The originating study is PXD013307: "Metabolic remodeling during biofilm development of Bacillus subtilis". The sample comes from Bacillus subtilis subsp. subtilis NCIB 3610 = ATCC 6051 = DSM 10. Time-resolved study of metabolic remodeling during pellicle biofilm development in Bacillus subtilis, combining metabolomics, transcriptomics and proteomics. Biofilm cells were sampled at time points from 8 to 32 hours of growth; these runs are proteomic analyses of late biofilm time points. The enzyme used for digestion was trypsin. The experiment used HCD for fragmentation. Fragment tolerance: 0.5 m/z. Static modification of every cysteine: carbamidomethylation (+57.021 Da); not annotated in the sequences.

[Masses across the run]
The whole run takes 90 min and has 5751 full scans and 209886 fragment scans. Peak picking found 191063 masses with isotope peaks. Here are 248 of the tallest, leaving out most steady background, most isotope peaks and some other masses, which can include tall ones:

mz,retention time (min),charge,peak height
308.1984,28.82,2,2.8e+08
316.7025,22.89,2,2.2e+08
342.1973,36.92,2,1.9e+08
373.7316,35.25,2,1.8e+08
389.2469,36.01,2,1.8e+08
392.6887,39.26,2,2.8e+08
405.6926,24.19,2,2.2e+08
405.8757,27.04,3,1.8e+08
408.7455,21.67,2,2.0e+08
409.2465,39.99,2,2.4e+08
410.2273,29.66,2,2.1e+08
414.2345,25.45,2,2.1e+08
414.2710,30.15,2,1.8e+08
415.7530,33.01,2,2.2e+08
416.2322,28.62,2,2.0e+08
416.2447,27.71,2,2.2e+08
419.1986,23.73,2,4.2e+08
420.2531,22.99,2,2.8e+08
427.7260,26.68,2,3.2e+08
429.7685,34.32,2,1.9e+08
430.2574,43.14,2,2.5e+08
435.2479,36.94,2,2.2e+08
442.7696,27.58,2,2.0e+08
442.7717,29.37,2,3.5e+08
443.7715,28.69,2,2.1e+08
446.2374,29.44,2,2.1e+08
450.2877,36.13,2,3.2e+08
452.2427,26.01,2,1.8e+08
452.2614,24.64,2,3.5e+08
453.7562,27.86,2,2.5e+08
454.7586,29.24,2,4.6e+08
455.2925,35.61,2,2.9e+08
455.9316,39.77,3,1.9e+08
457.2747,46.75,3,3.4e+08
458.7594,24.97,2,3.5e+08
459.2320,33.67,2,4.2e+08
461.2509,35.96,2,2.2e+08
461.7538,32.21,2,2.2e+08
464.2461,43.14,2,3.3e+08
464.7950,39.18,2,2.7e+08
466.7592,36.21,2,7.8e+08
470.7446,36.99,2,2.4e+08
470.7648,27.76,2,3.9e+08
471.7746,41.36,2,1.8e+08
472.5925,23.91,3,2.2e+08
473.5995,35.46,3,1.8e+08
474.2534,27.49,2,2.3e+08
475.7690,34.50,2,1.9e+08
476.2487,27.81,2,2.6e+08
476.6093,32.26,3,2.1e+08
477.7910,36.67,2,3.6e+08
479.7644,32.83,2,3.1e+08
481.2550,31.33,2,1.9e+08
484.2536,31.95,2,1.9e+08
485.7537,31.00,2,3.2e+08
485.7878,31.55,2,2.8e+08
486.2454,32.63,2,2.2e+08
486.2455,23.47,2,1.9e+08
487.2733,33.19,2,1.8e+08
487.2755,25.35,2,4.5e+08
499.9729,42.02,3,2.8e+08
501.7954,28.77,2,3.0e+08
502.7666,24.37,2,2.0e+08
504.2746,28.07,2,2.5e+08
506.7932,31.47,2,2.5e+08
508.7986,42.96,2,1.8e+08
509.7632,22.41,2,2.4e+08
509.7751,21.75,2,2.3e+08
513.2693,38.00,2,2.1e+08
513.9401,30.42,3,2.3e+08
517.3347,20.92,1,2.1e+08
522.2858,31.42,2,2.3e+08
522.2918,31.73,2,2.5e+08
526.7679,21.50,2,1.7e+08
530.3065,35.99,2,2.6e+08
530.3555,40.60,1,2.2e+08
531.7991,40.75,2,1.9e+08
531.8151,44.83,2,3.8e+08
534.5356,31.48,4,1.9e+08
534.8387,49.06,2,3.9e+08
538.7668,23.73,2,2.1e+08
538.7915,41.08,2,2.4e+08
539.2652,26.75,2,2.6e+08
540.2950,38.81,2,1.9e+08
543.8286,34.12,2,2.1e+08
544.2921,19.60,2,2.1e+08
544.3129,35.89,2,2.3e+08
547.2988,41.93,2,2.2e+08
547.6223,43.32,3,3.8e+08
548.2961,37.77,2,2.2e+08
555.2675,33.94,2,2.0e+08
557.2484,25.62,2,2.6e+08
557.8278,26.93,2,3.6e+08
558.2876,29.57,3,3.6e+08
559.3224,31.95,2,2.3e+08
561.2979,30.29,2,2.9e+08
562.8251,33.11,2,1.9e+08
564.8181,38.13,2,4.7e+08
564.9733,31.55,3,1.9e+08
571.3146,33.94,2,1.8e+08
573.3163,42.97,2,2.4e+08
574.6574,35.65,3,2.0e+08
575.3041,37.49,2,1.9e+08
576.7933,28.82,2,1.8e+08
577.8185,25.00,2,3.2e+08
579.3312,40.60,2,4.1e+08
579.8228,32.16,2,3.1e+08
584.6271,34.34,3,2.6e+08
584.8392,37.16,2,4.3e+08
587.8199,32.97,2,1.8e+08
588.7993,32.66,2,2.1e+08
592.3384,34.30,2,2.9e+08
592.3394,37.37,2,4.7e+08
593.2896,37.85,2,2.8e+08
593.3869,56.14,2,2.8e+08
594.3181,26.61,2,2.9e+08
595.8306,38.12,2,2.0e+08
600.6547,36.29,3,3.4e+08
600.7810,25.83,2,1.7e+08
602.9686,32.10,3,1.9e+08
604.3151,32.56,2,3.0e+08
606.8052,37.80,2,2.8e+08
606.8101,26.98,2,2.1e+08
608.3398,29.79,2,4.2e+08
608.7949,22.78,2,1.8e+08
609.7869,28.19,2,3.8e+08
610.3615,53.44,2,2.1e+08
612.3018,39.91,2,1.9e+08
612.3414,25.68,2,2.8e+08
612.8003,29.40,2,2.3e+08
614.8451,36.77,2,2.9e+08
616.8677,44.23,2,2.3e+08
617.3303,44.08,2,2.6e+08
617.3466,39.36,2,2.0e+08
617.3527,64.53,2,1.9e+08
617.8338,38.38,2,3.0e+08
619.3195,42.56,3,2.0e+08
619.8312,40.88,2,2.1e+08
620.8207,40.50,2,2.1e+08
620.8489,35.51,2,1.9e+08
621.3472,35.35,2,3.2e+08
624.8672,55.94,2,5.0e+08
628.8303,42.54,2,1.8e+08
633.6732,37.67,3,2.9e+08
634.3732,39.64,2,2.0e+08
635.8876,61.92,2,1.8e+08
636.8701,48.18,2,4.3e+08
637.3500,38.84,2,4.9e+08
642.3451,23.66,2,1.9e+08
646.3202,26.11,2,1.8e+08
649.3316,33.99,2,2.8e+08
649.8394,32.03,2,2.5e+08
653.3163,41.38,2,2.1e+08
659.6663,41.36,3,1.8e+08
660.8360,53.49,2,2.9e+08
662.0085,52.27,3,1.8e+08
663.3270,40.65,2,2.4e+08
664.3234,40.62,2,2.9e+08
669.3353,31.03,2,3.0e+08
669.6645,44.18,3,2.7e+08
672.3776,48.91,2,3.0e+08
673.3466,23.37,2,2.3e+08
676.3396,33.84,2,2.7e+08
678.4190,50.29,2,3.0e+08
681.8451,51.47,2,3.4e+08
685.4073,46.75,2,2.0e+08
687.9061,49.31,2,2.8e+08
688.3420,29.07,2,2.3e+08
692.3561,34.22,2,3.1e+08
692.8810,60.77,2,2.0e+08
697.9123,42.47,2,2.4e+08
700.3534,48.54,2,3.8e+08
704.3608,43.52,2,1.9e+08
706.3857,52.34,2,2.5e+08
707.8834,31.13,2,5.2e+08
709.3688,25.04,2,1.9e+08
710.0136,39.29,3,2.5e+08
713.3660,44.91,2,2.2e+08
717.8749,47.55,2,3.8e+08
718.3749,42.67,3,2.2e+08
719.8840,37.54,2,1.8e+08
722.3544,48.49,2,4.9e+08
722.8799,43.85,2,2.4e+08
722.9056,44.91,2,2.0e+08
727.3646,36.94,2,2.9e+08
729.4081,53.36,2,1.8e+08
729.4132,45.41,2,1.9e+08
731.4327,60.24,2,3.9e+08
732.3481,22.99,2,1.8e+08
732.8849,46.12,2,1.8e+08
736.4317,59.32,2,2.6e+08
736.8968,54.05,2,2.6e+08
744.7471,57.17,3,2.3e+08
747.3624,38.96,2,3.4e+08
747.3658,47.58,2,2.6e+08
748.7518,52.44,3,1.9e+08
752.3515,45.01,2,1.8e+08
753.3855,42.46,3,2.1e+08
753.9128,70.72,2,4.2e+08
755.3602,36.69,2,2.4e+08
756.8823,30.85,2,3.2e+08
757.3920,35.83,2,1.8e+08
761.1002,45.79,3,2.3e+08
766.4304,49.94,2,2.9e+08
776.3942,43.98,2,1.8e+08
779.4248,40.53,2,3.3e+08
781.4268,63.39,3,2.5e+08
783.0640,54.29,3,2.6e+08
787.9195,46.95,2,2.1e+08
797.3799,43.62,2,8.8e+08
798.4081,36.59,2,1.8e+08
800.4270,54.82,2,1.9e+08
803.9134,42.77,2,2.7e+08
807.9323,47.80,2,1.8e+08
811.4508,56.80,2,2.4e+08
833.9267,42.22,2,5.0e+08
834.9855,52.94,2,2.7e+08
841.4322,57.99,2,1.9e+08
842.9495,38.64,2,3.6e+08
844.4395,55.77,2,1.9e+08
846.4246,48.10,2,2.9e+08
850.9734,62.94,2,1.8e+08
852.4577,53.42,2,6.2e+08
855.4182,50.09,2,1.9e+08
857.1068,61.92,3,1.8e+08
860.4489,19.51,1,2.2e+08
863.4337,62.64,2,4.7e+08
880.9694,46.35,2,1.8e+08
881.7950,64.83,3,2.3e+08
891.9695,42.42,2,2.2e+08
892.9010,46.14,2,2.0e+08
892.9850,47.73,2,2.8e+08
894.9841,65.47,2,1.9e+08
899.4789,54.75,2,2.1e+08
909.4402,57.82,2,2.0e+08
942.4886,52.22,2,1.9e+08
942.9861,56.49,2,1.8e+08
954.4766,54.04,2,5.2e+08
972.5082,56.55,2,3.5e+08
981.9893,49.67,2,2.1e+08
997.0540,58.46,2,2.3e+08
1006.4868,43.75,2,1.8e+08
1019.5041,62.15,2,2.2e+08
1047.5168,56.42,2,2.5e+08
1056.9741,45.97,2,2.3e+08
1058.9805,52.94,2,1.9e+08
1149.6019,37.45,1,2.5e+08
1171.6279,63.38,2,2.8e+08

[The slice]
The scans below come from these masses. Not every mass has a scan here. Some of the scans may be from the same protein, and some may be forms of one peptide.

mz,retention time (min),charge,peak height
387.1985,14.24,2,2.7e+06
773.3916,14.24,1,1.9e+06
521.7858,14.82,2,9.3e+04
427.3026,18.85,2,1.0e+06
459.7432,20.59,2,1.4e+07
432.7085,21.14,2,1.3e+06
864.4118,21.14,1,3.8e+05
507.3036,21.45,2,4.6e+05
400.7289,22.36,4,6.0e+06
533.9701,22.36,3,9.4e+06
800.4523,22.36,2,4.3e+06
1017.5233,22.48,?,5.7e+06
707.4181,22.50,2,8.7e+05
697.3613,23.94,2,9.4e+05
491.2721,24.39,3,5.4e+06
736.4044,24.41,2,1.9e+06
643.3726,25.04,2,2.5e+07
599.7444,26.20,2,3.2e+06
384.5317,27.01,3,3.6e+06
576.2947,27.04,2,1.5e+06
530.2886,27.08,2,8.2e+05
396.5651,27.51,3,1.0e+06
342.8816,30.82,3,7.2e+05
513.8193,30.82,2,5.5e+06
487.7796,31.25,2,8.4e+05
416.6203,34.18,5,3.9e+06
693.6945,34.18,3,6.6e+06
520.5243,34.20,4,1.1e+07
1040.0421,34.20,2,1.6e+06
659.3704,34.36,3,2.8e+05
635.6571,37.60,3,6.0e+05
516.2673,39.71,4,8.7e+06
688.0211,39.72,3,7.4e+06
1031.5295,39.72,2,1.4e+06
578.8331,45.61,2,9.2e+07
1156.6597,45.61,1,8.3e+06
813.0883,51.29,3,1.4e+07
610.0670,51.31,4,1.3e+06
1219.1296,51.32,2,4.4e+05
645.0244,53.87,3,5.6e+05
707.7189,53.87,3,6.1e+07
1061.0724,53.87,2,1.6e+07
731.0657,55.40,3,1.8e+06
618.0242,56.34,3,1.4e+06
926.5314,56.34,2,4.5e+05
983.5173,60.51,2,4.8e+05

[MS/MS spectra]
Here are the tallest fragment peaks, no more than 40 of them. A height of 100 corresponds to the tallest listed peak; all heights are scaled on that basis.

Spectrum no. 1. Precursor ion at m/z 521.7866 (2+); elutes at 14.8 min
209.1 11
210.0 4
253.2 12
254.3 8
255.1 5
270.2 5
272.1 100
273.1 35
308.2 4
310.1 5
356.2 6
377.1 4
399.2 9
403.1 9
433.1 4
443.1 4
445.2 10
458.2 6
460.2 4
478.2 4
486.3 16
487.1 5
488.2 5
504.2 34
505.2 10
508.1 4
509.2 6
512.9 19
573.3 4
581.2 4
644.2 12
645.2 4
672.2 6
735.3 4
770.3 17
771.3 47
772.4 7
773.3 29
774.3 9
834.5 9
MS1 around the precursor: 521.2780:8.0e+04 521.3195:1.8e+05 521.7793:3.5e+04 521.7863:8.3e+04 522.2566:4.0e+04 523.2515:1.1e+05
Call: AK(but)EAQGVNR
Estimated probability: 0.90
Could also be: none close
Source protein: Protein AroA(G) (aroA, P39912)
Annotated peaks: y2-17 272.1, y7 773.3, precursor-18(2+) 512.9, y8(2+) 486.3, b2-17 253.2, y6 644.2, y4 445.2, y7 M+1 774.3, b3 399.2, b2 270.2, y5 573.3, y6 M+1 645.2, b5-17 581.2

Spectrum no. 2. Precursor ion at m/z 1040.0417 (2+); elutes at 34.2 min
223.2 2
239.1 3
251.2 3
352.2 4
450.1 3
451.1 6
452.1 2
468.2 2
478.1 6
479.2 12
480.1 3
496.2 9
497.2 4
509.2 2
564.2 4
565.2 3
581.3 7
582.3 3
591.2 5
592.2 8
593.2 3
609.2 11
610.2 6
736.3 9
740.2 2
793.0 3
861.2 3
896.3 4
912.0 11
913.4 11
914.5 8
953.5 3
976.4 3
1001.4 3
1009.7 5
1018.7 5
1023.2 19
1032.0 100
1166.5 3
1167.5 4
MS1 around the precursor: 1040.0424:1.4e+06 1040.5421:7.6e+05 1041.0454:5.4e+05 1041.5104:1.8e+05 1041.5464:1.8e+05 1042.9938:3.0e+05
Call: QETHLPVFVDVTHSTGRR
Estimated probability: 0.90
Could also be: none close
Source protein: Protein AroA(G) (aroA, P39912)
Annotated peaks: precursor-17(2+) 1032.0, b4-17 479.2, y8 913.4, b5 609.2, b4 496.2, y13(2+) 736.3, b5-17 592.2, y8 M+1 914.5, a5 581.3, b4-18 478.1, b5-18 591.2, y10(2+) 564.2, y8-17 896.3, b4-17 M+1 480.1, b10 1166.5, b5-17 M+1 593.2, a4 468.2

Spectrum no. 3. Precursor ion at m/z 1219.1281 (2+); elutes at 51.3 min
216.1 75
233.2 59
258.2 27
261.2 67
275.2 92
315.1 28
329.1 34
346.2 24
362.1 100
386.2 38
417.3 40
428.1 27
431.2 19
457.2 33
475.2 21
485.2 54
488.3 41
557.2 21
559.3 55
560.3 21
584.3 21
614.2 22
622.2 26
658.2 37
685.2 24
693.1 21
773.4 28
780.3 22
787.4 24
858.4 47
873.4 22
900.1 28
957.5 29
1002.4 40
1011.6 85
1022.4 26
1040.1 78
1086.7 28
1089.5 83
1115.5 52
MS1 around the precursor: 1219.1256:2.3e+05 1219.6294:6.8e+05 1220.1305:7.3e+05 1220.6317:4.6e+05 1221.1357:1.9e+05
Call: FIVGPCAVESYEQVAEVAAAAKK
Estimated probability: 0.90
Could also be: none close
Source protein: Protein AroA(G) (aroA, P39912)
Annotated peaks: y2 275.2, y21(2+) 1089.5, b2 261.2, a2 233.2, y6 559.3, y9 858.4, y5 488.3, y4 or b4 417.3, y7 658.2, y10 957.5, y2-17 258.2, y3 346.2, y8 787.4, y17-18(2+) 873.4, y6 M+1 560.3

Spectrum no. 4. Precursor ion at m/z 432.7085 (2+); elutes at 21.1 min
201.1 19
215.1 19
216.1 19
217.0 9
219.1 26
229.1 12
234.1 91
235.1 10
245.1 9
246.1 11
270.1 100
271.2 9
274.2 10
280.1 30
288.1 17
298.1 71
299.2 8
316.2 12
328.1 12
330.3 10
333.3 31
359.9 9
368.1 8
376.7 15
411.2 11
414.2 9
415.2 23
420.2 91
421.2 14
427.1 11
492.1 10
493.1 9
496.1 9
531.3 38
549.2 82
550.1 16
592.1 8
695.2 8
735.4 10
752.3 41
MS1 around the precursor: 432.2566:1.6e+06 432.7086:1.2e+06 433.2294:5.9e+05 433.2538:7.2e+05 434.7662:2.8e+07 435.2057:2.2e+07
Call: EWESVSK
Estimated probability: 0.99
Could also be: none close
Source protein: Sporulation killing factor (skfA, O31422)
Annotated peaks: y2 234.1, y4 420.2, y5 549.2, b2-18 298.1, y3 333.3, y2-18 216.1, a2 288.1, y5 M+1 550.1, y4 M+1 421.2, b2 or y3-17 316.2, b3-18 427.1, y6 735.4

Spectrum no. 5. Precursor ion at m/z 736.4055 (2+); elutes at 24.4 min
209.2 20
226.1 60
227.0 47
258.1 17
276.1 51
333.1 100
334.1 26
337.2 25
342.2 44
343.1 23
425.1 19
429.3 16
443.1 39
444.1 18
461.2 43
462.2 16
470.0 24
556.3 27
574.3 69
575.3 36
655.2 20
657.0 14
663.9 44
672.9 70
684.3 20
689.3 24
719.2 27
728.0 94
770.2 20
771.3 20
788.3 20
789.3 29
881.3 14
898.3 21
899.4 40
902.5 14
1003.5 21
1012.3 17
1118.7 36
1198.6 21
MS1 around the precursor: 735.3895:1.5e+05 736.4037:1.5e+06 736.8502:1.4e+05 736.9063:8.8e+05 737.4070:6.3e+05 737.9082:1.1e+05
Call: KPEDTIVDIKGEK
Estimated probability: 0.98
Could also be: none close
Source protein: Protein AroA(G) (aroA, P39912)
Annotated peaks: y3 333.1, y5 574.3, b2 226.1, y2 276.1, y4 461.2, y5-18 556.3, b3-18 337.2, b4 470.0, y6 689.3, b8 898.3, b6 684.3, b2-17 209.2, y7 788.3, y2-18 258.1, y4 M+1 462.2, b8-17 881.3

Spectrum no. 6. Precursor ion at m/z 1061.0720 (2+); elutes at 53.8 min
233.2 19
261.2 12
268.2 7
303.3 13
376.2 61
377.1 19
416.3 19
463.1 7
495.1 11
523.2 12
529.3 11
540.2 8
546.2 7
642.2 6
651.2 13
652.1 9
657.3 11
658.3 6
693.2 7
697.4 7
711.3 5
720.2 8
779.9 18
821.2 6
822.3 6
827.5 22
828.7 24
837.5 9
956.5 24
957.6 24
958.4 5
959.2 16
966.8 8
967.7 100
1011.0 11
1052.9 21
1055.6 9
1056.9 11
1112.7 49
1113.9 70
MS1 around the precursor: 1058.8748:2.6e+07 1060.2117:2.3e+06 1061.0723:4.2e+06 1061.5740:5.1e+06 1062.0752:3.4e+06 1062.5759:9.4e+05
Call: TSPYDFQGLGVEGLQILKR
Estimated probability: 0.99
Could also be: none close
Source protein: Protein AroA(G) (aroA, P39912)
Annotated peaks: y10 1112.7, y8 956.5, y7 827.5, y3 416.3, y2 303.3, y4 529.3, y5 657.3, y18(2+) 1011.0, y9 1055.6, y15(2+) 837.5, b6-18 693.2, b3-18 268.2, b5-18 546.2, b7-18 821.2, y12(2+) 642.2, y5 M+1 658.3, b6 711.3

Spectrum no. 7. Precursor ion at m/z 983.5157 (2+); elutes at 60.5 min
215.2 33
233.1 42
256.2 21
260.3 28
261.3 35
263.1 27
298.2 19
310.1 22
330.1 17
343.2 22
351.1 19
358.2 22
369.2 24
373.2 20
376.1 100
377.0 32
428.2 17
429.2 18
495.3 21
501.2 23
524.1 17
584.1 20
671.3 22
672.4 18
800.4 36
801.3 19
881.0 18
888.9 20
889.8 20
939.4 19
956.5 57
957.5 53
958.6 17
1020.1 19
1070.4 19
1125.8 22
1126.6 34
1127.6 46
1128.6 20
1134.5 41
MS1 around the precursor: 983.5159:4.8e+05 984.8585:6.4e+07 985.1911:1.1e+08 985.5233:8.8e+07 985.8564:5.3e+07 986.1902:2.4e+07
Call: TSPYDFQ(deam)GLGVEGLQILK
Estimated probability: 0.40
Could also be: TSPYDFQGLGVEGLQ(deam)ILK (confidence 0.15); TSPYDFQGLGVEGLQILK with an M+1 precursor (confidence 0.10); none of these (confidence 0.35)
Source protein: Protein AroA(G) (aroA, P39912), if the peptide is right
Annotated peaks for the first candidate: y9 956.5, y7 800.4, y11 1126.6, y2 260.3, y4 501.2, y6 671.3, y3 373.2, y7 M+1 801.3, y9-17 939.4

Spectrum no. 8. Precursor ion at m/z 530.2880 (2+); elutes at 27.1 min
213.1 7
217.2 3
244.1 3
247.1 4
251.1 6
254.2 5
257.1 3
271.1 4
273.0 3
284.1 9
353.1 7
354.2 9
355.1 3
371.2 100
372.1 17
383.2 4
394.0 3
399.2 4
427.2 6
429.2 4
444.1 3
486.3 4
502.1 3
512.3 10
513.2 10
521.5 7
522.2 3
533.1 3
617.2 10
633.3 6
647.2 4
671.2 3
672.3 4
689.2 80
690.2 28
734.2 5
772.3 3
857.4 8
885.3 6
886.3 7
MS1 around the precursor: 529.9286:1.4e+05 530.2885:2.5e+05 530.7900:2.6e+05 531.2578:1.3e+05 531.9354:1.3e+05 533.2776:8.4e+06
Call: GVNRFDPVR
Estimated probability: 0.99
Could also be: none close
Source protein: Protein AroA(G) (aroA, P39912)
Annotated peaks: y3 371.2, b6 689.2, b6 M+1 690.2, y3 M+1 372.1, y3-17 354.2, a8 857.4, y3-18 353.1, b8 885.3, b4 427.2, y5 633.3, b3-17 254.2, y4 486.3, b3 271.1, b6-17 672.3, a4 399.2, b6-18 671.2, y6-17 772.3, y2-17 257.1

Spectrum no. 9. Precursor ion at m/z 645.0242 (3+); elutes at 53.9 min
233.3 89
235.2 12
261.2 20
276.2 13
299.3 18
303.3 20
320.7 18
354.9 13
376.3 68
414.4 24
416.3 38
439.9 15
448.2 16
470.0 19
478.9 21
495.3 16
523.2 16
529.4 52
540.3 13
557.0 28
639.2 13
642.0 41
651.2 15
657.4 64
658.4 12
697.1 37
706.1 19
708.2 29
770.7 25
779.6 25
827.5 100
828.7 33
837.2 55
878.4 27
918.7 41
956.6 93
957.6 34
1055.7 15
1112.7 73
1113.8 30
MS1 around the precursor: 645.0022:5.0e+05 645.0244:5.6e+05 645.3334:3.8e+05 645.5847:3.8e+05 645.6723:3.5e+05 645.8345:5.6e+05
Against scan 6, the neutral mass is about 188.08 Da lighter. The two peak together, so the shorter may have broken off the longer in the ion source. The peaks in common include that scan's y4, y5, y7, y8, y9, y10, y12(2+) and y15(2+). Moved by the same mass: that scan's b6 to 523.2 (b4 here).
Call: PYDFQGLGVEGLQILKR
Estimated probability: 0.99
Could also be: none close
Source protein: Protein AroA(G) (aroA, P39912)
Annotated peaks: y7 827.5, y8 956.6, a2 233.3, y10 1112.7, b3 376.3, y5 657.4, y15(2+) 837.2, y4 529.4, y12(2+) 642.0, y16(2+) 918.7, y3 416.3, y8 M+1 957.6, y7 M+1 828.7, y10 M+1 1113.8, b6 708.2, y10(2+) 557.0, b8 878.4, y14(2+) 779.6, y14-18(2+) or y6 770.7, y7(2+) 414.4, y8(2+) 478.9, b2 261.2, y2 303.3, y13(2+) 706.1, y8-18(2+) 470.0, b4 523.2, a4 495.3, y9 1055.7, b8(2+) 439.9, b5 651.2, b6(2+) 354.9, y5 M+1 658.4

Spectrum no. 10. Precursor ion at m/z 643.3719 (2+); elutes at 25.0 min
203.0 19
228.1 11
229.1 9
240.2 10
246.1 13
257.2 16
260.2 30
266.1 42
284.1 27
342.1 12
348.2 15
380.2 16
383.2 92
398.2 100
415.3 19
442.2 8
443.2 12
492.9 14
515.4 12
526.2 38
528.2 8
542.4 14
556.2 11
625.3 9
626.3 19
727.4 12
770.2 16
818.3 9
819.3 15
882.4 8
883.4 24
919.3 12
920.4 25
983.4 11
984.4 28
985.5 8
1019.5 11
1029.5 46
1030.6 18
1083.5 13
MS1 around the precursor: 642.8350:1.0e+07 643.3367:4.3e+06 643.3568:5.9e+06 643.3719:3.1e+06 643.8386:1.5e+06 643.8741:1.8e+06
Call: KKPEDTIVDIK
Estimated probability: 0.60
Could also be: none of these (confidence 0.40)
Source protein: Protein AroA(G) (aroA, P39912), if the peptide is right
Annotated peaks: y9 1029.5, y2 260.2, y9 M+1 1030.6, b2 257.2, y9(2+) 515.4, b2-17 240.2

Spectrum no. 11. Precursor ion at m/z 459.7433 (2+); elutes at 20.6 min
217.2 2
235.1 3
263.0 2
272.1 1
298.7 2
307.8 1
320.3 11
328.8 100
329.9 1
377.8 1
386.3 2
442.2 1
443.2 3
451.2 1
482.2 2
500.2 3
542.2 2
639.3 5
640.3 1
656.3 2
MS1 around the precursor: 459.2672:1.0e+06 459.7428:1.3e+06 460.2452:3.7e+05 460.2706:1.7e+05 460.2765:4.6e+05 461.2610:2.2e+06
Call: FDPVRER
Estimated probability: 0.70
Could also be: none of these (confidence 0.30)
Source protein: Protein AroA(G) (aroA, P39912), if the peptide is right
Annotated peaks: y5(2+) 328.8, y5-17 639.3, y3-17 443.2, a2 235.1, y5 656.3, y4-17 542.2, y5-17 M+1 640.3

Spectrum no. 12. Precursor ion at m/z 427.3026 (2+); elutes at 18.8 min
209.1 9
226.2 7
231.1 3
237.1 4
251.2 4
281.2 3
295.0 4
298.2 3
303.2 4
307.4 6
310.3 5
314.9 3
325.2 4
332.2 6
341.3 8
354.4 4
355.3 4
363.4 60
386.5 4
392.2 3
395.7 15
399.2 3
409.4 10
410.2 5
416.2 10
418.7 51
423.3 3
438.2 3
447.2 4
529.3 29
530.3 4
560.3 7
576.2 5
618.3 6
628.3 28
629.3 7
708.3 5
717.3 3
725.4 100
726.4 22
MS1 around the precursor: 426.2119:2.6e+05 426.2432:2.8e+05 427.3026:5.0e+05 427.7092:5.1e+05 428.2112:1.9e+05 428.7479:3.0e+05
Call: KPVLLKR
Estimated probability: 0.99
Could also be: none close
Source protein: Protein AroA(G) (aroA, P39912)
Annotated peaks: y6 725.4, y6(2+) 363.4, y4 529.3, y5 628.3, y6 M+1 726.4, y3 416.2, b2-17 209.1, b2 226.2, y5 M+1 629.3, y6-17 708.3, b3 325.2, y4 M+1 530.3, y2 303.2, b4 438.2, y3-17 399.2

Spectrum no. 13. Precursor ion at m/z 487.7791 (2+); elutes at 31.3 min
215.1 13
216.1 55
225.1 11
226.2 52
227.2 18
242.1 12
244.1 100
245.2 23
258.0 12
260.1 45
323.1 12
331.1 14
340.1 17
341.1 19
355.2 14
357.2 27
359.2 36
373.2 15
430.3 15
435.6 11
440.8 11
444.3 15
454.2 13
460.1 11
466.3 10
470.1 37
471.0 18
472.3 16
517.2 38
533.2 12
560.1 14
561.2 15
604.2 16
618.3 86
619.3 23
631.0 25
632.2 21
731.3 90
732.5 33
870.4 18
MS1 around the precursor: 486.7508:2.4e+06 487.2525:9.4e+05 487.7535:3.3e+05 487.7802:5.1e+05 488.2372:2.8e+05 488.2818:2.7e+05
Call: NELTSAVIK
Estimated probability: 0.99
Could also be: none close
Source protein: Maltodextrin-binding protein MdxE (mdxE, O06989)
Annotated peaks: b2 244.1, y7 731.3, y6 618.3, a2 216.1, y2 260.1, y5 517.2, y3 359.2, y7 M+1 732.5, b3 or y7-18(2+) 357.2, y6 M+1 619.3, y3-18 341.1, b3-17 340.1, y4 430.3, y2-18 242.1

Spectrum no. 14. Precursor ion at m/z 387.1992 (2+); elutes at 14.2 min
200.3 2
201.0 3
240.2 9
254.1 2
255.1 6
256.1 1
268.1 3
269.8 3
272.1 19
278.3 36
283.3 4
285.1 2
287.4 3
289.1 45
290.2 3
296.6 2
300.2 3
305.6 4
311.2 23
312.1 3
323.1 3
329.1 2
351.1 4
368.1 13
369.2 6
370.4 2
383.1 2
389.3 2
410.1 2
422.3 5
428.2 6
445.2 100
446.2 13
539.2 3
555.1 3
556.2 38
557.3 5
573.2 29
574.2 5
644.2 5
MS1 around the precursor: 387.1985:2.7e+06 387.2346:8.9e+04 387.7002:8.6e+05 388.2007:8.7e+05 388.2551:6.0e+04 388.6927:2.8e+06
Against scan 1, this peptide measures about 269.17 Da lighter. Shared peaks include scan 1's y4, y5 and y6.
Call: EAQGVNR
Estimated probability: 0.95
Could also be: none close
Source protein: Protein AroA(G) (aroA, P39912)
Annotated peaks: y4 445.2, y2 289.1, y5 573.2, b3-18 311.2, y2-17 272.1, b4-18 368.1, y4 M+1 446.2, y4-17 428.2, y5 M+1 574.2, y6 644.2, b2 201.0

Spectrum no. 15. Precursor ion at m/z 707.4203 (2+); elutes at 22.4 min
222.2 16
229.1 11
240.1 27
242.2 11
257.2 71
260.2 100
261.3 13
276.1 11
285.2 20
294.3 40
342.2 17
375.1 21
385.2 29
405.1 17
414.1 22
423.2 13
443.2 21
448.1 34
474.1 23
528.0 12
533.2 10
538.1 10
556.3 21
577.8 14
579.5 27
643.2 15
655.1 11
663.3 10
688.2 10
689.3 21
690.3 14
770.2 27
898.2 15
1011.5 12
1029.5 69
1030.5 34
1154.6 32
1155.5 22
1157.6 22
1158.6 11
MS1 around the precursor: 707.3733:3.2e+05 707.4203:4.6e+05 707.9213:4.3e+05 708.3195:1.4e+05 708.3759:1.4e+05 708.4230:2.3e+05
Call: KKKPEDTIVDIK
Estimated probability: 0.99
Could also be: none close
Source protein: Protein AroA(G) (aroA, P39912)
Annotated peaks: y2 260.2, b2 257.2, y9 1029.5, y9 M+1 1030.5, b10 1154.6, b3 385.2, b2-17 240.1, y10(2+) 579.5, y4 474.1, b10 M+1 1155.5, y10 1157.6, y3 375.1, y11(2+) 643.2, b10(2+) 577.8, y9-18 1011.5, y2-18 242.2, y10 M+1 1158.6, a2 229.1, y6 688.2

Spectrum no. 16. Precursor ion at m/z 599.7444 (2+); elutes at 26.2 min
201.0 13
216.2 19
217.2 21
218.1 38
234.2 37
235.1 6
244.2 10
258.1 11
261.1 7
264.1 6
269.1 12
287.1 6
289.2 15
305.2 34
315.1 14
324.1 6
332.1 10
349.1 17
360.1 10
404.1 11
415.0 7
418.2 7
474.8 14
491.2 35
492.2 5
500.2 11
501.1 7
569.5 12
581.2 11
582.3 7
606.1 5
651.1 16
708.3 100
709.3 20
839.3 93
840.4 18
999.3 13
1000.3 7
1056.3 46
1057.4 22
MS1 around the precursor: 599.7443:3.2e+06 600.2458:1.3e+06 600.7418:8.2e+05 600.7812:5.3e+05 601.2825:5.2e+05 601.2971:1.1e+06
Call: AAGCMGCWASK
Estimated probability: 0.99
Could also be: none close
Source protein: Sporulation killing factor (skfA, O31422)
Annotated peaks: y6 708.3, y7 839.3, y9 1056.3, y2 234.2, y4 491.2, y3 305.2, y9 M+1 1057.4, y6 M+1 709.3, y2-18 216.2, y7 M+1 840.4, y5 651.1, y8 999.3, y8(2+) 500.2, b4 360.1, a4 332.1, y8 M+1 1000.3, y3-18 287.1, y4 M+1 492.2

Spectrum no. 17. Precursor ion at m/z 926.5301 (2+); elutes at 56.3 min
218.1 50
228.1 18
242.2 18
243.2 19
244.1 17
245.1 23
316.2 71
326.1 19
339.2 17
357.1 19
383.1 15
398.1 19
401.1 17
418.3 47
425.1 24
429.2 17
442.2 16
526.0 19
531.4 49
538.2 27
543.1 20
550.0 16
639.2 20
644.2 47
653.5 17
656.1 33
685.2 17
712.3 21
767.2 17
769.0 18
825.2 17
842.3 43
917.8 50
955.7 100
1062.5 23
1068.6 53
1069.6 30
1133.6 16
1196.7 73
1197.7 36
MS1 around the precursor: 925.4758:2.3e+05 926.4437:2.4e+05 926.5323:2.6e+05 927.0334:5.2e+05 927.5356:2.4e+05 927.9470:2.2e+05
Call: ADELNLQILK(but)LINER
Estimated probability: 0.90
Could also be: none close
Source protein: Protein AroA(G) (aroA, P39912)
Annotated peaks: y7 955.7, y9 1196.7, b3 316.2, y8 1068.6, precursor-18(2+) 917.8, y4 531.4, y5 644.2, y3 418.3, y6 842.3, y9 M+1 1197.7, b6 656.1, y8 M+1 1069.6, y11(2+) 712.3, b5 543.1, b6-17 639.2, b5-17 or y8-18(2+) 526.0, y12(2+) 769.0, b4 429.2, b7-17 767.2, a4 or y3-17 401.1

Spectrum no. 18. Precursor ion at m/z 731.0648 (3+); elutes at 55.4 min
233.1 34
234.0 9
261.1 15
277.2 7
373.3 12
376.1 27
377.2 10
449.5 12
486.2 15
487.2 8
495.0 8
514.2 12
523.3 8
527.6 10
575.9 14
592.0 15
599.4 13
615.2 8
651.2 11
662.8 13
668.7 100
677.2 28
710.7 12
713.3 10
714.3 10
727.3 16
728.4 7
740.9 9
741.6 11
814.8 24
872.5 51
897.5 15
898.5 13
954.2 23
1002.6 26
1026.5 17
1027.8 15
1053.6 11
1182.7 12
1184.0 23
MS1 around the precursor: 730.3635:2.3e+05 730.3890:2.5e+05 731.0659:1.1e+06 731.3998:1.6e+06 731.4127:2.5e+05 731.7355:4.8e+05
Against scan 6, the neutral mass is about 70.04 Da heavier. Moved by the same mass: scan 6's y2 to 373.3, y3 to 486.2, y4 to 599.4, y5 to 727.3, y7 to 897.5.
Call: TSPYDFQGLGVEGLQILK(but)R
Estimated probability: 0.80
Could also be: none of these (confidence 0.20)
Source protein: Protein AroA(G) (aroA, P39912), if the peptide is right
Annotated peaks: y17(3+) 668.7, y15(2+) 872.5, y12(2+) 677.2, y9(3+) 376.1, y14(2+) 814.8, y8 1026.5, y5 727.3, y3 486.2, y7 897.5, y10(2+) 592.0, y4 599.4, y7(2+) 449.5, y10 1182.7, y2 373.3, y13(2+) 740.9, y5 M+1 728.4

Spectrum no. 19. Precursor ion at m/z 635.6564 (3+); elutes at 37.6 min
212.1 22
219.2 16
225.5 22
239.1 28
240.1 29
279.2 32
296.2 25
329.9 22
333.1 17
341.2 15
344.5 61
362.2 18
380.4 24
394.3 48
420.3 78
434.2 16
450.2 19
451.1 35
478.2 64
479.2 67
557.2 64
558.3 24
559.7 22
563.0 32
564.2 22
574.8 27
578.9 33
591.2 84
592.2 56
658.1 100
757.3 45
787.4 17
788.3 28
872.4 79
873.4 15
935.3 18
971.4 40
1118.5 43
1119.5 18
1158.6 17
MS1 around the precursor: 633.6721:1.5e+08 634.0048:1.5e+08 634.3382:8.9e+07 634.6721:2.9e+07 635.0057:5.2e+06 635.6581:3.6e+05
Call: QET(-h2o)HLPVFVDVTHSTGR
Estimated probability: 0.65
Could also be: QE(-h2o)THLPVFVDVTHSTGR (confidence 0.20); none of these (confidence 0.15)
The fragments leave the site open.
Source protein: Protein AroA(G) (aroA, P39912)
Annotated peaks for the first candidate: y12(2+) or y6 658.1, b5 591.2, y8 872.4, y4 420.3, y5 557.2, b4 478.2, b6(2+) 344.5, b7(2+) 394.3, y7 757.3, y10 1118.5, y9 971.4, y5(2+) 279.2, b10(2+) 574.8, b5(2+) 296.2, y5 M+1 558.3, y6(2+) 329.9, y10(2+) 559.7, a4 450.2, y10 M+1 1119.5, b7 787.4, y3 333.1, y8 M+1 873.4, b3 341.2

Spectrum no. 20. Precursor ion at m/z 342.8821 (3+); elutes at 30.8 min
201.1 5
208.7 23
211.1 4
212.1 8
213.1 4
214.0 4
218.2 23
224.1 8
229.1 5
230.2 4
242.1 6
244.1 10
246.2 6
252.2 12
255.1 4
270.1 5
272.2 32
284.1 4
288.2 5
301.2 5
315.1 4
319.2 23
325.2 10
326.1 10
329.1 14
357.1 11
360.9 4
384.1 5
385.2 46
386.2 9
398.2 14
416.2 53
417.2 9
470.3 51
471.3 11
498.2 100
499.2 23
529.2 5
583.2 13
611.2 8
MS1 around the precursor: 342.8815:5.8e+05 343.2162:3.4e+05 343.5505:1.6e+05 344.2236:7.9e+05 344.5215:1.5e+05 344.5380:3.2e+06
Call: RDLLLPTAK
Estimated probability: 0.99
Could also be: none close
Source protein: Protein AroA(G) (aroA, P39912)
Annotated peaks: b4 498.2, y4 416.2, b3 385.2, b2 272.2, y3 319.2, y4(2+) 208.7, y2 218.2, b4 M+1 499.2, a3 357.1, a2 244.1, b3 M+1 386.2, y4 M+1 417.2, b5 611.2, y3-18 301.2, y5 529.2, y2-17 201.1, b2-17 255.1

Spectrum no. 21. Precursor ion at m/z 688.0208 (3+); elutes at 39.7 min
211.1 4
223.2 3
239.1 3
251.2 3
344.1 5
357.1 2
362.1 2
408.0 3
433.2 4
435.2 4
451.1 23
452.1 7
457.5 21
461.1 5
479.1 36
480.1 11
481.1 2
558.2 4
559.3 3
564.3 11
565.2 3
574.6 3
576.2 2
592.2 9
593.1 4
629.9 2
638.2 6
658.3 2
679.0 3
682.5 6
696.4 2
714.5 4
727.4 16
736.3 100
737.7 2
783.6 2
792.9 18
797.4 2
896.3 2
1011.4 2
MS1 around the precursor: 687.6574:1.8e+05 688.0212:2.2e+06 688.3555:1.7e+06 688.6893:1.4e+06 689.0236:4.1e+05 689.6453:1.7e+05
Compared with scan 2, this peptide measures about 17.03 Da lighter. Recurring here: that scan's y13(2+). Shifted by that mass: scan 2's b4 to 479.1, b5 to 592.2.
Call: (pyro)-QETHLPVFVDVTHSTGRR
Estimated probability: 0.90
Could also be: none close
Source protein: Protein AroA(G) (aroA, P39912)
Annotated peaks: y13(2+) 736.3, b4 479.1, a4 451.1, y8(2+) 457.5, y14(2+) 792.9, y10(2+) or a5 564.3, b4 M+1 480.1, b5 592.2, b4-18 461.1, b5 M+1 593.1, y5-18 558.2, b2-18 223.2, y7(2+) 408.0, y7-17 797.4, y5 576.2

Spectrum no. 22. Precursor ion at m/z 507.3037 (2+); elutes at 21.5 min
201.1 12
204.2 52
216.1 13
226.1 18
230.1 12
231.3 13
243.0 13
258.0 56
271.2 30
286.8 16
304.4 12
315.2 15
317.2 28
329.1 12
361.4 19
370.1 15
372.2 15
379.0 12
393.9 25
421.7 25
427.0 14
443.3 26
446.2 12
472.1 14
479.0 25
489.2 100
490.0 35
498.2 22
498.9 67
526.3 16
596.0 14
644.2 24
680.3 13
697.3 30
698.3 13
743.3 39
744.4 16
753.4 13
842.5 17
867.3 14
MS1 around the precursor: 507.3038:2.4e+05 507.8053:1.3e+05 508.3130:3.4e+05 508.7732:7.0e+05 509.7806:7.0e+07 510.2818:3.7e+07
Call: GNVVK(but)EIGK
Estimated probability: 0.90
Could also be: none close
Source protein: Protein AroA(G) (aroA, P39912)
Annotated peaks: y2 204.2, y6 743.3, b3 271.2, b6 697.3, y3 317.2, y8(2+) 479.0, y7(2+) 421.7, y5 644.2, precursor-18(2+) 498.2, y7 842.5, y6 M+1 744.4, b4 370.1, y6(2+) 372.2, b8 867.3, a3 243.0, b6-17 680.3, b6 M+1 698.3, y4 446.2

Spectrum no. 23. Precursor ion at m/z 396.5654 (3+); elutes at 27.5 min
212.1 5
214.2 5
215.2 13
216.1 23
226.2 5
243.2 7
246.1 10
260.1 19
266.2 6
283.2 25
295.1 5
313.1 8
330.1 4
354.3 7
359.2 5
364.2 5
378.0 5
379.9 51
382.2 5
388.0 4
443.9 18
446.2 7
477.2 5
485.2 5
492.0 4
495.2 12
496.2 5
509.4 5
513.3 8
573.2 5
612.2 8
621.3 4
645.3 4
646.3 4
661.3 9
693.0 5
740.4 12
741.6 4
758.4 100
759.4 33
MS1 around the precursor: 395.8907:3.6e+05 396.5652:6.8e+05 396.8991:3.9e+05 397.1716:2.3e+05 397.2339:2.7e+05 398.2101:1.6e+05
Call: GLMKPGGTSIVK
Estimated probability: 0.99
Could also be: none close
Source protein: Sporulation killing factor (skfA, O31422)
Annotated peaks: y8 758.4, y8(2+) 379.9, y8 M+1 759.4, y9(2+) 443.9, y8-18 740.4, y2 246.1, y7 661.3, y4 446.2, y3 359.2

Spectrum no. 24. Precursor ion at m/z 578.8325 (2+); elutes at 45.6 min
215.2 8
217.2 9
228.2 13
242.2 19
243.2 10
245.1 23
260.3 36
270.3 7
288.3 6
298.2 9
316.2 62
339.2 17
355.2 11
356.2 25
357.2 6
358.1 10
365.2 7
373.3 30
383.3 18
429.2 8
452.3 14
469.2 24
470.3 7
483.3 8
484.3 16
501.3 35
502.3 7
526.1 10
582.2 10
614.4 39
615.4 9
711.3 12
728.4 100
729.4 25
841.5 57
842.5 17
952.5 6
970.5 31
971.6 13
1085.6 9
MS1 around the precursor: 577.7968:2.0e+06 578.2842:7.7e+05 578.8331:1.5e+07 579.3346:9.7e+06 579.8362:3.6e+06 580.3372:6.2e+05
Against scan 17, the neutral mass is about 695.40 Da lighter. The peaks in common include that scan's b3 and b4. Moved by the same mass: scan 17's y7 to 260.3 (y2 here), y8 to 373.3 (y3 here), y9 to 501.3 (y4 here).
Call: ADELNLQILK
Estimated probability: 0.99
Could also be: none close
Source protein: Protein AroA(G) (aroA, P39912)
Annotated peaks: y6 728.4, b3 316.2, y7 841.5, y5 614.4, y2 260.3, y4 501.3, y8 970.5, y3 373.3, y3-17 356.2, y6 M+1 729.4, y2-18 242.2, y7 M+1 842.5, y4-17 484.3, y8 M+1 971.6, y6-17 711.3, y3-18 355.2, b5-17 526.1, b3-18 298.2, y9 1085.6, y5 M+1 615.4, y4-18 483.3, b4 429.2, y4 M+1 502.3, y6(2+) 365.2, y8-18 952.5, y3-17 M+1 357.2

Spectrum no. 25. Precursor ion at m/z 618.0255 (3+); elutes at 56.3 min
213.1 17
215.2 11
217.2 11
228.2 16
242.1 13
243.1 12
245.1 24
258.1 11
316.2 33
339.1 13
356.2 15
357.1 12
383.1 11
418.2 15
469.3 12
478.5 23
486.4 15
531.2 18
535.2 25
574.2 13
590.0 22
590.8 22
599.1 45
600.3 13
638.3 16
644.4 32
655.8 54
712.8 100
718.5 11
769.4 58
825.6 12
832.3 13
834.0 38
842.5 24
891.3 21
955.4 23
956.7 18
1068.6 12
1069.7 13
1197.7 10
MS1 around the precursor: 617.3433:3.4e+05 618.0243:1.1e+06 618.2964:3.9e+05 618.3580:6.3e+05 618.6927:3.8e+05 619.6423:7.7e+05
Same neutral mass as scan 17, in a different charge state and at about the same time. The peaks in common include scan 17's b3, y3, y4, y5, y6, y8 and y12(2+).
Call: ADELNLQILK(but)LINER
Estimated probability: 0.50
Could also be: none of these (confidence 0.50)
Source protein: Protein AroA(G) (aroA, P39912), if the peptide is right
Annotated peaks: y11(2+) 712.8, y12(2+) 769.4, y10(2+) 655.8, y9(2+) 599.1, y13(2+) 834.0, b3 316.2, y5 644.4, y8(2+) 535.2, y6 842.5, y7(2+) 478.5, y9-18(2+) 590.0, y14(2+) 891.3, y4 531.2, b6-18 638.3, y3 418.2, y8 1068.6, y7-18(2+) or y11-18(3+) 469.3, b4(2+) 215.2

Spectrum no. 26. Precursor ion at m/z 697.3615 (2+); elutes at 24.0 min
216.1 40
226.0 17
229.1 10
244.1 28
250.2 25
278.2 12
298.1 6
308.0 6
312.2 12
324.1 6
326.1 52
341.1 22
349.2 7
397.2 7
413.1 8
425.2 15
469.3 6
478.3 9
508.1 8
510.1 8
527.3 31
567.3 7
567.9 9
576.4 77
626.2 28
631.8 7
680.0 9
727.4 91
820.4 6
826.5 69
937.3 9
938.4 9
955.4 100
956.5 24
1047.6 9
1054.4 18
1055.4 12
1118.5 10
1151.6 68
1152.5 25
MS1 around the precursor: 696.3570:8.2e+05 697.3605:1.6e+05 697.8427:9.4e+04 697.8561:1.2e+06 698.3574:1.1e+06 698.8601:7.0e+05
Call: unknown

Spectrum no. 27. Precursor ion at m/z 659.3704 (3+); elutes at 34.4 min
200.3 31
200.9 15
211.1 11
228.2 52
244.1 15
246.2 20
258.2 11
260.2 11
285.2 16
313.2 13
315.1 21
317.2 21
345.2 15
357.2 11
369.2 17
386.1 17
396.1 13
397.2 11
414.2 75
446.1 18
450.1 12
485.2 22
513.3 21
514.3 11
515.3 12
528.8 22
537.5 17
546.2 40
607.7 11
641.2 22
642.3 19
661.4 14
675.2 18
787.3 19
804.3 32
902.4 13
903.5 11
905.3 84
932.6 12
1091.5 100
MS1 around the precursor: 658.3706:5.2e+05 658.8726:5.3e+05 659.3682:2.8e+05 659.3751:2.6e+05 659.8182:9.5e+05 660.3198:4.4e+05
Call: IGGLGQQGHLLDIKPSNTK
Estimated probability: 0.90
Could also be: none close
Source protein: Maltodextrin-binding protein MdxE (mdxE, O06989)
Annotated peaks: b3 228.2, y5 546.2, b11-18(2+) 528.8, y7 787.3, y3-17 345.2, y8 902.4, a4 313.2

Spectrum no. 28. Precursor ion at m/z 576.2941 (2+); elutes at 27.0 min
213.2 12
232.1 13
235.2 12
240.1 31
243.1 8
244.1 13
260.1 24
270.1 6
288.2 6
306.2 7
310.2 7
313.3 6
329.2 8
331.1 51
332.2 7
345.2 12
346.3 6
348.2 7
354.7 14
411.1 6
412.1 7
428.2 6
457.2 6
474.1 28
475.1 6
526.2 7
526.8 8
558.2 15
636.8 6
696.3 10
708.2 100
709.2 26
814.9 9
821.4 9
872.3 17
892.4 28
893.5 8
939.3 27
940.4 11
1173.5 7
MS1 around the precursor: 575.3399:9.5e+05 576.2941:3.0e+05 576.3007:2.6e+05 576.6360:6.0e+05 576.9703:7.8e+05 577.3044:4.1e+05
Call: VCALPHPAMR
Estimated probability: 0.99
Could also be: none close
Source protein: Sporulation killing factor (skfA, O31422)
Annotated peaks: y6 708.2, b3 331.1, y4 474.1, y8 892.4, y6 M+1 709.2, b2 260.1, y6(2+) 354.7, a2 232.1, y7 821.4, y8 M+1 893.5, y9(2+) 526.8, y7(2+) 411.1, y2-18 288.2, y4 M+1 475.1, y4-17 457.2

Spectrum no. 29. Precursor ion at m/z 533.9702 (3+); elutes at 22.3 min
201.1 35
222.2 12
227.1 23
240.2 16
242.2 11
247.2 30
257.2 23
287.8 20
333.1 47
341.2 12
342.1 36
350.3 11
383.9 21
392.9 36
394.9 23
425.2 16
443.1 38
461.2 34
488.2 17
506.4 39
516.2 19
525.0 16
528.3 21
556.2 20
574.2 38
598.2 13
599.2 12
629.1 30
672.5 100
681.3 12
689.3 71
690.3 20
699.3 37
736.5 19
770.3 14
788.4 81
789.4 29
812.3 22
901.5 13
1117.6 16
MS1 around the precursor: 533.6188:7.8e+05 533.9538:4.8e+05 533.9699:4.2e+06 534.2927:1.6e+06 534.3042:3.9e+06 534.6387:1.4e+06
Against scan 5, this peptide measures about 128.09 Da heavier. Shared peaks include that scan's y3, y4, y5, y6 and y7. Shifted by that mass: that scan's b4 to 598.2 (b5 here), b6 to 812.3 (b7 here).
Call: KKPEDTIVDIKGEK
Estimated probability: 0.99
Could also be: none close
Source protein: Protein AroA(G) (aroA, P39912)
Annotated peaks: y12(2+) 672.5, y7 788.4, y6 689.3, y3 333.1, y5 574.2, b6 699.3, y4 461.2, y7 M+1 789.4, y7(2+) 394.9, b2 257.2, b7 812.3, precursor-18(3+) 528.3, y5(2+) 287.8, y5-18 556.2, y6 M+1 690.3, y13(2+) 736.5, y10 1117.6, b2-17 240.2, b5 598.2, y8 901.5, b6-18 681.3, b4(2+) 242.2, b6(2+) 350.3

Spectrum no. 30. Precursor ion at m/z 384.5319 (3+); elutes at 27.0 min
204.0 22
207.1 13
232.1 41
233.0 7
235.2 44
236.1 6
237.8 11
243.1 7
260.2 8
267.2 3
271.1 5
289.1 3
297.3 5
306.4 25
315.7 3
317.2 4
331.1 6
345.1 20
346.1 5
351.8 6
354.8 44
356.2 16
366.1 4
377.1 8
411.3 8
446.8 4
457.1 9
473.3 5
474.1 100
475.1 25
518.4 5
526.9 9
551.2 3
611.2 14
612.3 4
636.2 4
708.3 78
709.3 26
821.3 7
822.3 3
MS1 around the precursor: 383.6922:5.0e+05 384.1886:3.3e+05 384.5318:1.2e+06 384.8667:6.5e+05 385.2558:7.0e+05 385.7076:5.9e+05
Same neutral mass as scan 28, in a different charge state and at about the same time. The peaks in common include that scan's b3, y4, y6, y6(2+), y7, y7(2+) and y9(2+).
Call: VCALPHPAMR
Estimated probability: 0.99
Could also be: none close
Source protein: Sporulation killing factor (skfA, O31422)
Annotated peaks: y4 474.1, y6 708.3, y6(2+) 354.8, a2 232.1, y6 M+1 709.3, y5(2+) 306.4, y4 M+1 475.1, y5 611.2, y4(2+) 237.8, y9(2+) 526.9, y4-17 457.1, y7(2+) 411.3, y3 377.1, y7 821.3, b3 331.1, b5(2+) 271.1, y8(2+) 446.8, y5 M+1 612.3, y7 M+1 822.3, y2-17 289.1

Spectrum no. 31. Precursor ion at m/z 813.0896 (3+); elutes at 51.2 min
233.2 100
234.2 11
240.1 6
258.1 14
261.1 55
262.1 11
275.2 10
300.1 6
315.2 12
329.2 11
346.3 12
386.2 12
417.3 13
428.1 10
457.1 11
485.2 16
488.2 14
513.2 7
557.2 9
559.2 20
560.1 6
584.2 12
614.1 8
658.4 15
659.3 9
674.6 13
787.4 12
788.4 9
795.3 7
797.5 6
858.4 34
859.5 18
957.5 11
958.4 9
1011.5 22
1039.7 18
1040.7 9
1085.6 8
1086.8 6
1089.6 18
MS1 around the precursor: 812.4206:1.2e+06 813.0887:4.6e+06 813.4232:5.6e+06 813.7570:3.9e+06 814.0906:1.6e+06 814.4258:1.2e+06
Same neutral mass as scan 3, at another charge and at about the same time. The peaks in common include that scan's y2, y3, y5, y6, y7, y8, y9 and y10.
Call: FIVGPCAVESYEQVAEVAAAAKK
Estimated probability: 0.99
Could also be: none close
Source protein: Protein AroA(G) (aroA, P39912)
Annotated peaks: a2 233.2, b2 261.1, y9 858.4, y19(2+) or b19(2+) 1011.5, y6 559.2, y20(2+) 1039.7, y9 M+1 859.5, y7 658.4, y2-17 258.1, y5 488.2, y4 or b4 417.3, y8 787.4, y3 346.3, y3-17 329.2, y10 957.5, y2 275.2, y11 1085.6, y15(2+) 797.5, y6 M+1 560.1

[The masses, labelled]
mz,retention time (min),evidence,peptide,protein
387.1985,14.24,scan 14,EAQGVNR,aroA
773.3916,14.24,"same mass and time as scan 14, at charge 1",EAQGVNR,aroA
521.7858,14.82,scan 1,AK(but)EAQGVNR,aroA
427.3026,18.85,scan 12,KPVLLKR,aroA
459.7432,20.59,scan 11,FDPVRER (uncertain),"aroA, if the peptide is right"
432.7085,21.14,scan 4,EWESVSK,skfA
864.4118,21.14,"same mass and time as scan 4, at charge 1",EWESVSK,skfA
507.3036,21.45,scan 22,GNVVK(but)EIGK,aroA
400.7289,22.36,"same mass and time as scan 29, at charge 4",KKPEDTIVDIKGEK,aroA
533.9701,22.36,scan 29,KKPEDTIVDIKGEK,aroA
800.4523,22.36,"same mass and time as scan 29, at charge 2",KKPEDTIVDIKGEK,aroA
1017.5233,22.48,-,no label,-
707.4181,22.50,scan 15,KKKPEDTIVDIK,aroA
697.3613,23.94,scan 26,no label,-
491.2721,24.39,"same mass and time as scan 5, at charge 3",KPEDTIVDIKGEK,aroA
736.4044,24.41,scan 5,KPEDTIVDIKGEK,aroA
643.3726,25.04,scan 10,KKPEDTIVDIK (uncertain),"aroA, if the peptide is right"
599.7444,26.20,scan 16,AAGCMGCWASK,skfA
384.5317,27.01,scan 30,VCALPHPAMR,skfA
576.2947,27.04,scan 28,VCALPHPAMR,skfA
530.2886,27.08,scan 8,GVNRFDPVR,aroA
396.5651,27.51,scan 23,GLMKPGGTSIVK,skfA
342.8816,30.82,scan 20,RDLLLPTAK,aroA
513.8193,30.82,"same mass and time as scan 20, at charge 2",RDLLLPTAK,aroA
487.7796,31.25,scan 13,NELTSAVIK,mdxE
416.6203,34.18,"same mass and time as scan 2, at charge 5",QETHLPVFVDVTHSTGRR,aroA
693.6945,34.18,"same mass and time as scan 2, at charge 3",QETHLPVFVDVTHSTGRR,aroA
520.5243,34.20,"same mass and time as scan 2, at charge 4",QETHLPVFVDVTHSTGRR,aroA
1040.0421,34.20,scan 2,QETHLPVFVDVTHSTGRR,aroA
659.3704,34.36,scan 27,IGGLGQQGHLLDIKPSNTK,mdxE
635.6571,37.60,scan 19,QET(-h2o)HLPVFVDVTHSTGR (site uncertain),aroA
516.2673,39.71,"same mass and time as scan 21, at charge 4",(pyro)-QETHLPVFVDVTHSTGRR,aroA
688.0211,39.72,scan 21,(pyro)-QETHLPVFVDVTHSTGRR,aroA
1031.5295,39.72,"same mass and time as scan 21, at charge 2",(pyro)-QETHLPVFVDVTHSTGRR,aroA
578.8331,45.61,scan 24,ADELNLQILK,aroA
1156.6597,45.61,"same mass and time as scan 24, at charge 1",ADELNLQILK,aroA
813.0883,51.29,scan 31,FIVGPCAVESYEQVAEVAAAAKK,aroA
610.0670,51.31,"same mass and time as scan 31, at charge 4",FIVGPCAVESYEQVAEVAAAAKK,aroA
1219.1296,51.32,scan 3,FIVGPCAVESYEQVAEVAAAAKK,aroA
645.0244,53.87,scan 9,PYDFQGLGVEGLQILKR,aroA
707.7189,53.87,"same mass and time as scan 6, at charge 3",TSPYDFQGLGVEGLQILKR,aroA
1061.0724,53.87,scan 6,TSPYDFQGLGVEGLQILKR,aroA
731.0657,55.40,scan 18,TSPYDFQGLGVEGLQILK(but)R (uncertain),"aroA, if the peptide is right"
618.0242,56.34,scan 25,ADELNLQILK(but)LINER (uncertain),"aroA, if the peptide is right"
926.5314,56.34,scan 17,ADELNLQILK(but)LINER,aroA
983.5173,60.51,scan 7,TSPYDFQ(deam)GLGVEGLQILK (only a guess),"aroA, if the peptide is right"

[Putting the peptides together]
- Scans 1, 2, 3, 5, 6, 8, 9, 12, 14, 15, 17, 19, 20, 21, 22, 24, 29 and 31: 16 peptides of Protein AroA(G) (aroA, P39912). These scans cover residues 13-50, 99-113, 121-143, 158-176, 226-232 and 284-309 of its 358 residues. Scans 7, 10, 11, 18 and 25 may belong here too.
- Scans 4, 16, 23, 28 and 30: 4 peptides of Sporulation killing factor (skfA, O31422). These scans cover residues 7-13, 15-37 and 44-53 of its 55 residues.
- Scans 13 and 27: 2 peptides of Maltodextrin-binding protein MdxE (mdxE, O06989). These scans cover residues 99-117 and 353-361 of its 417 residues.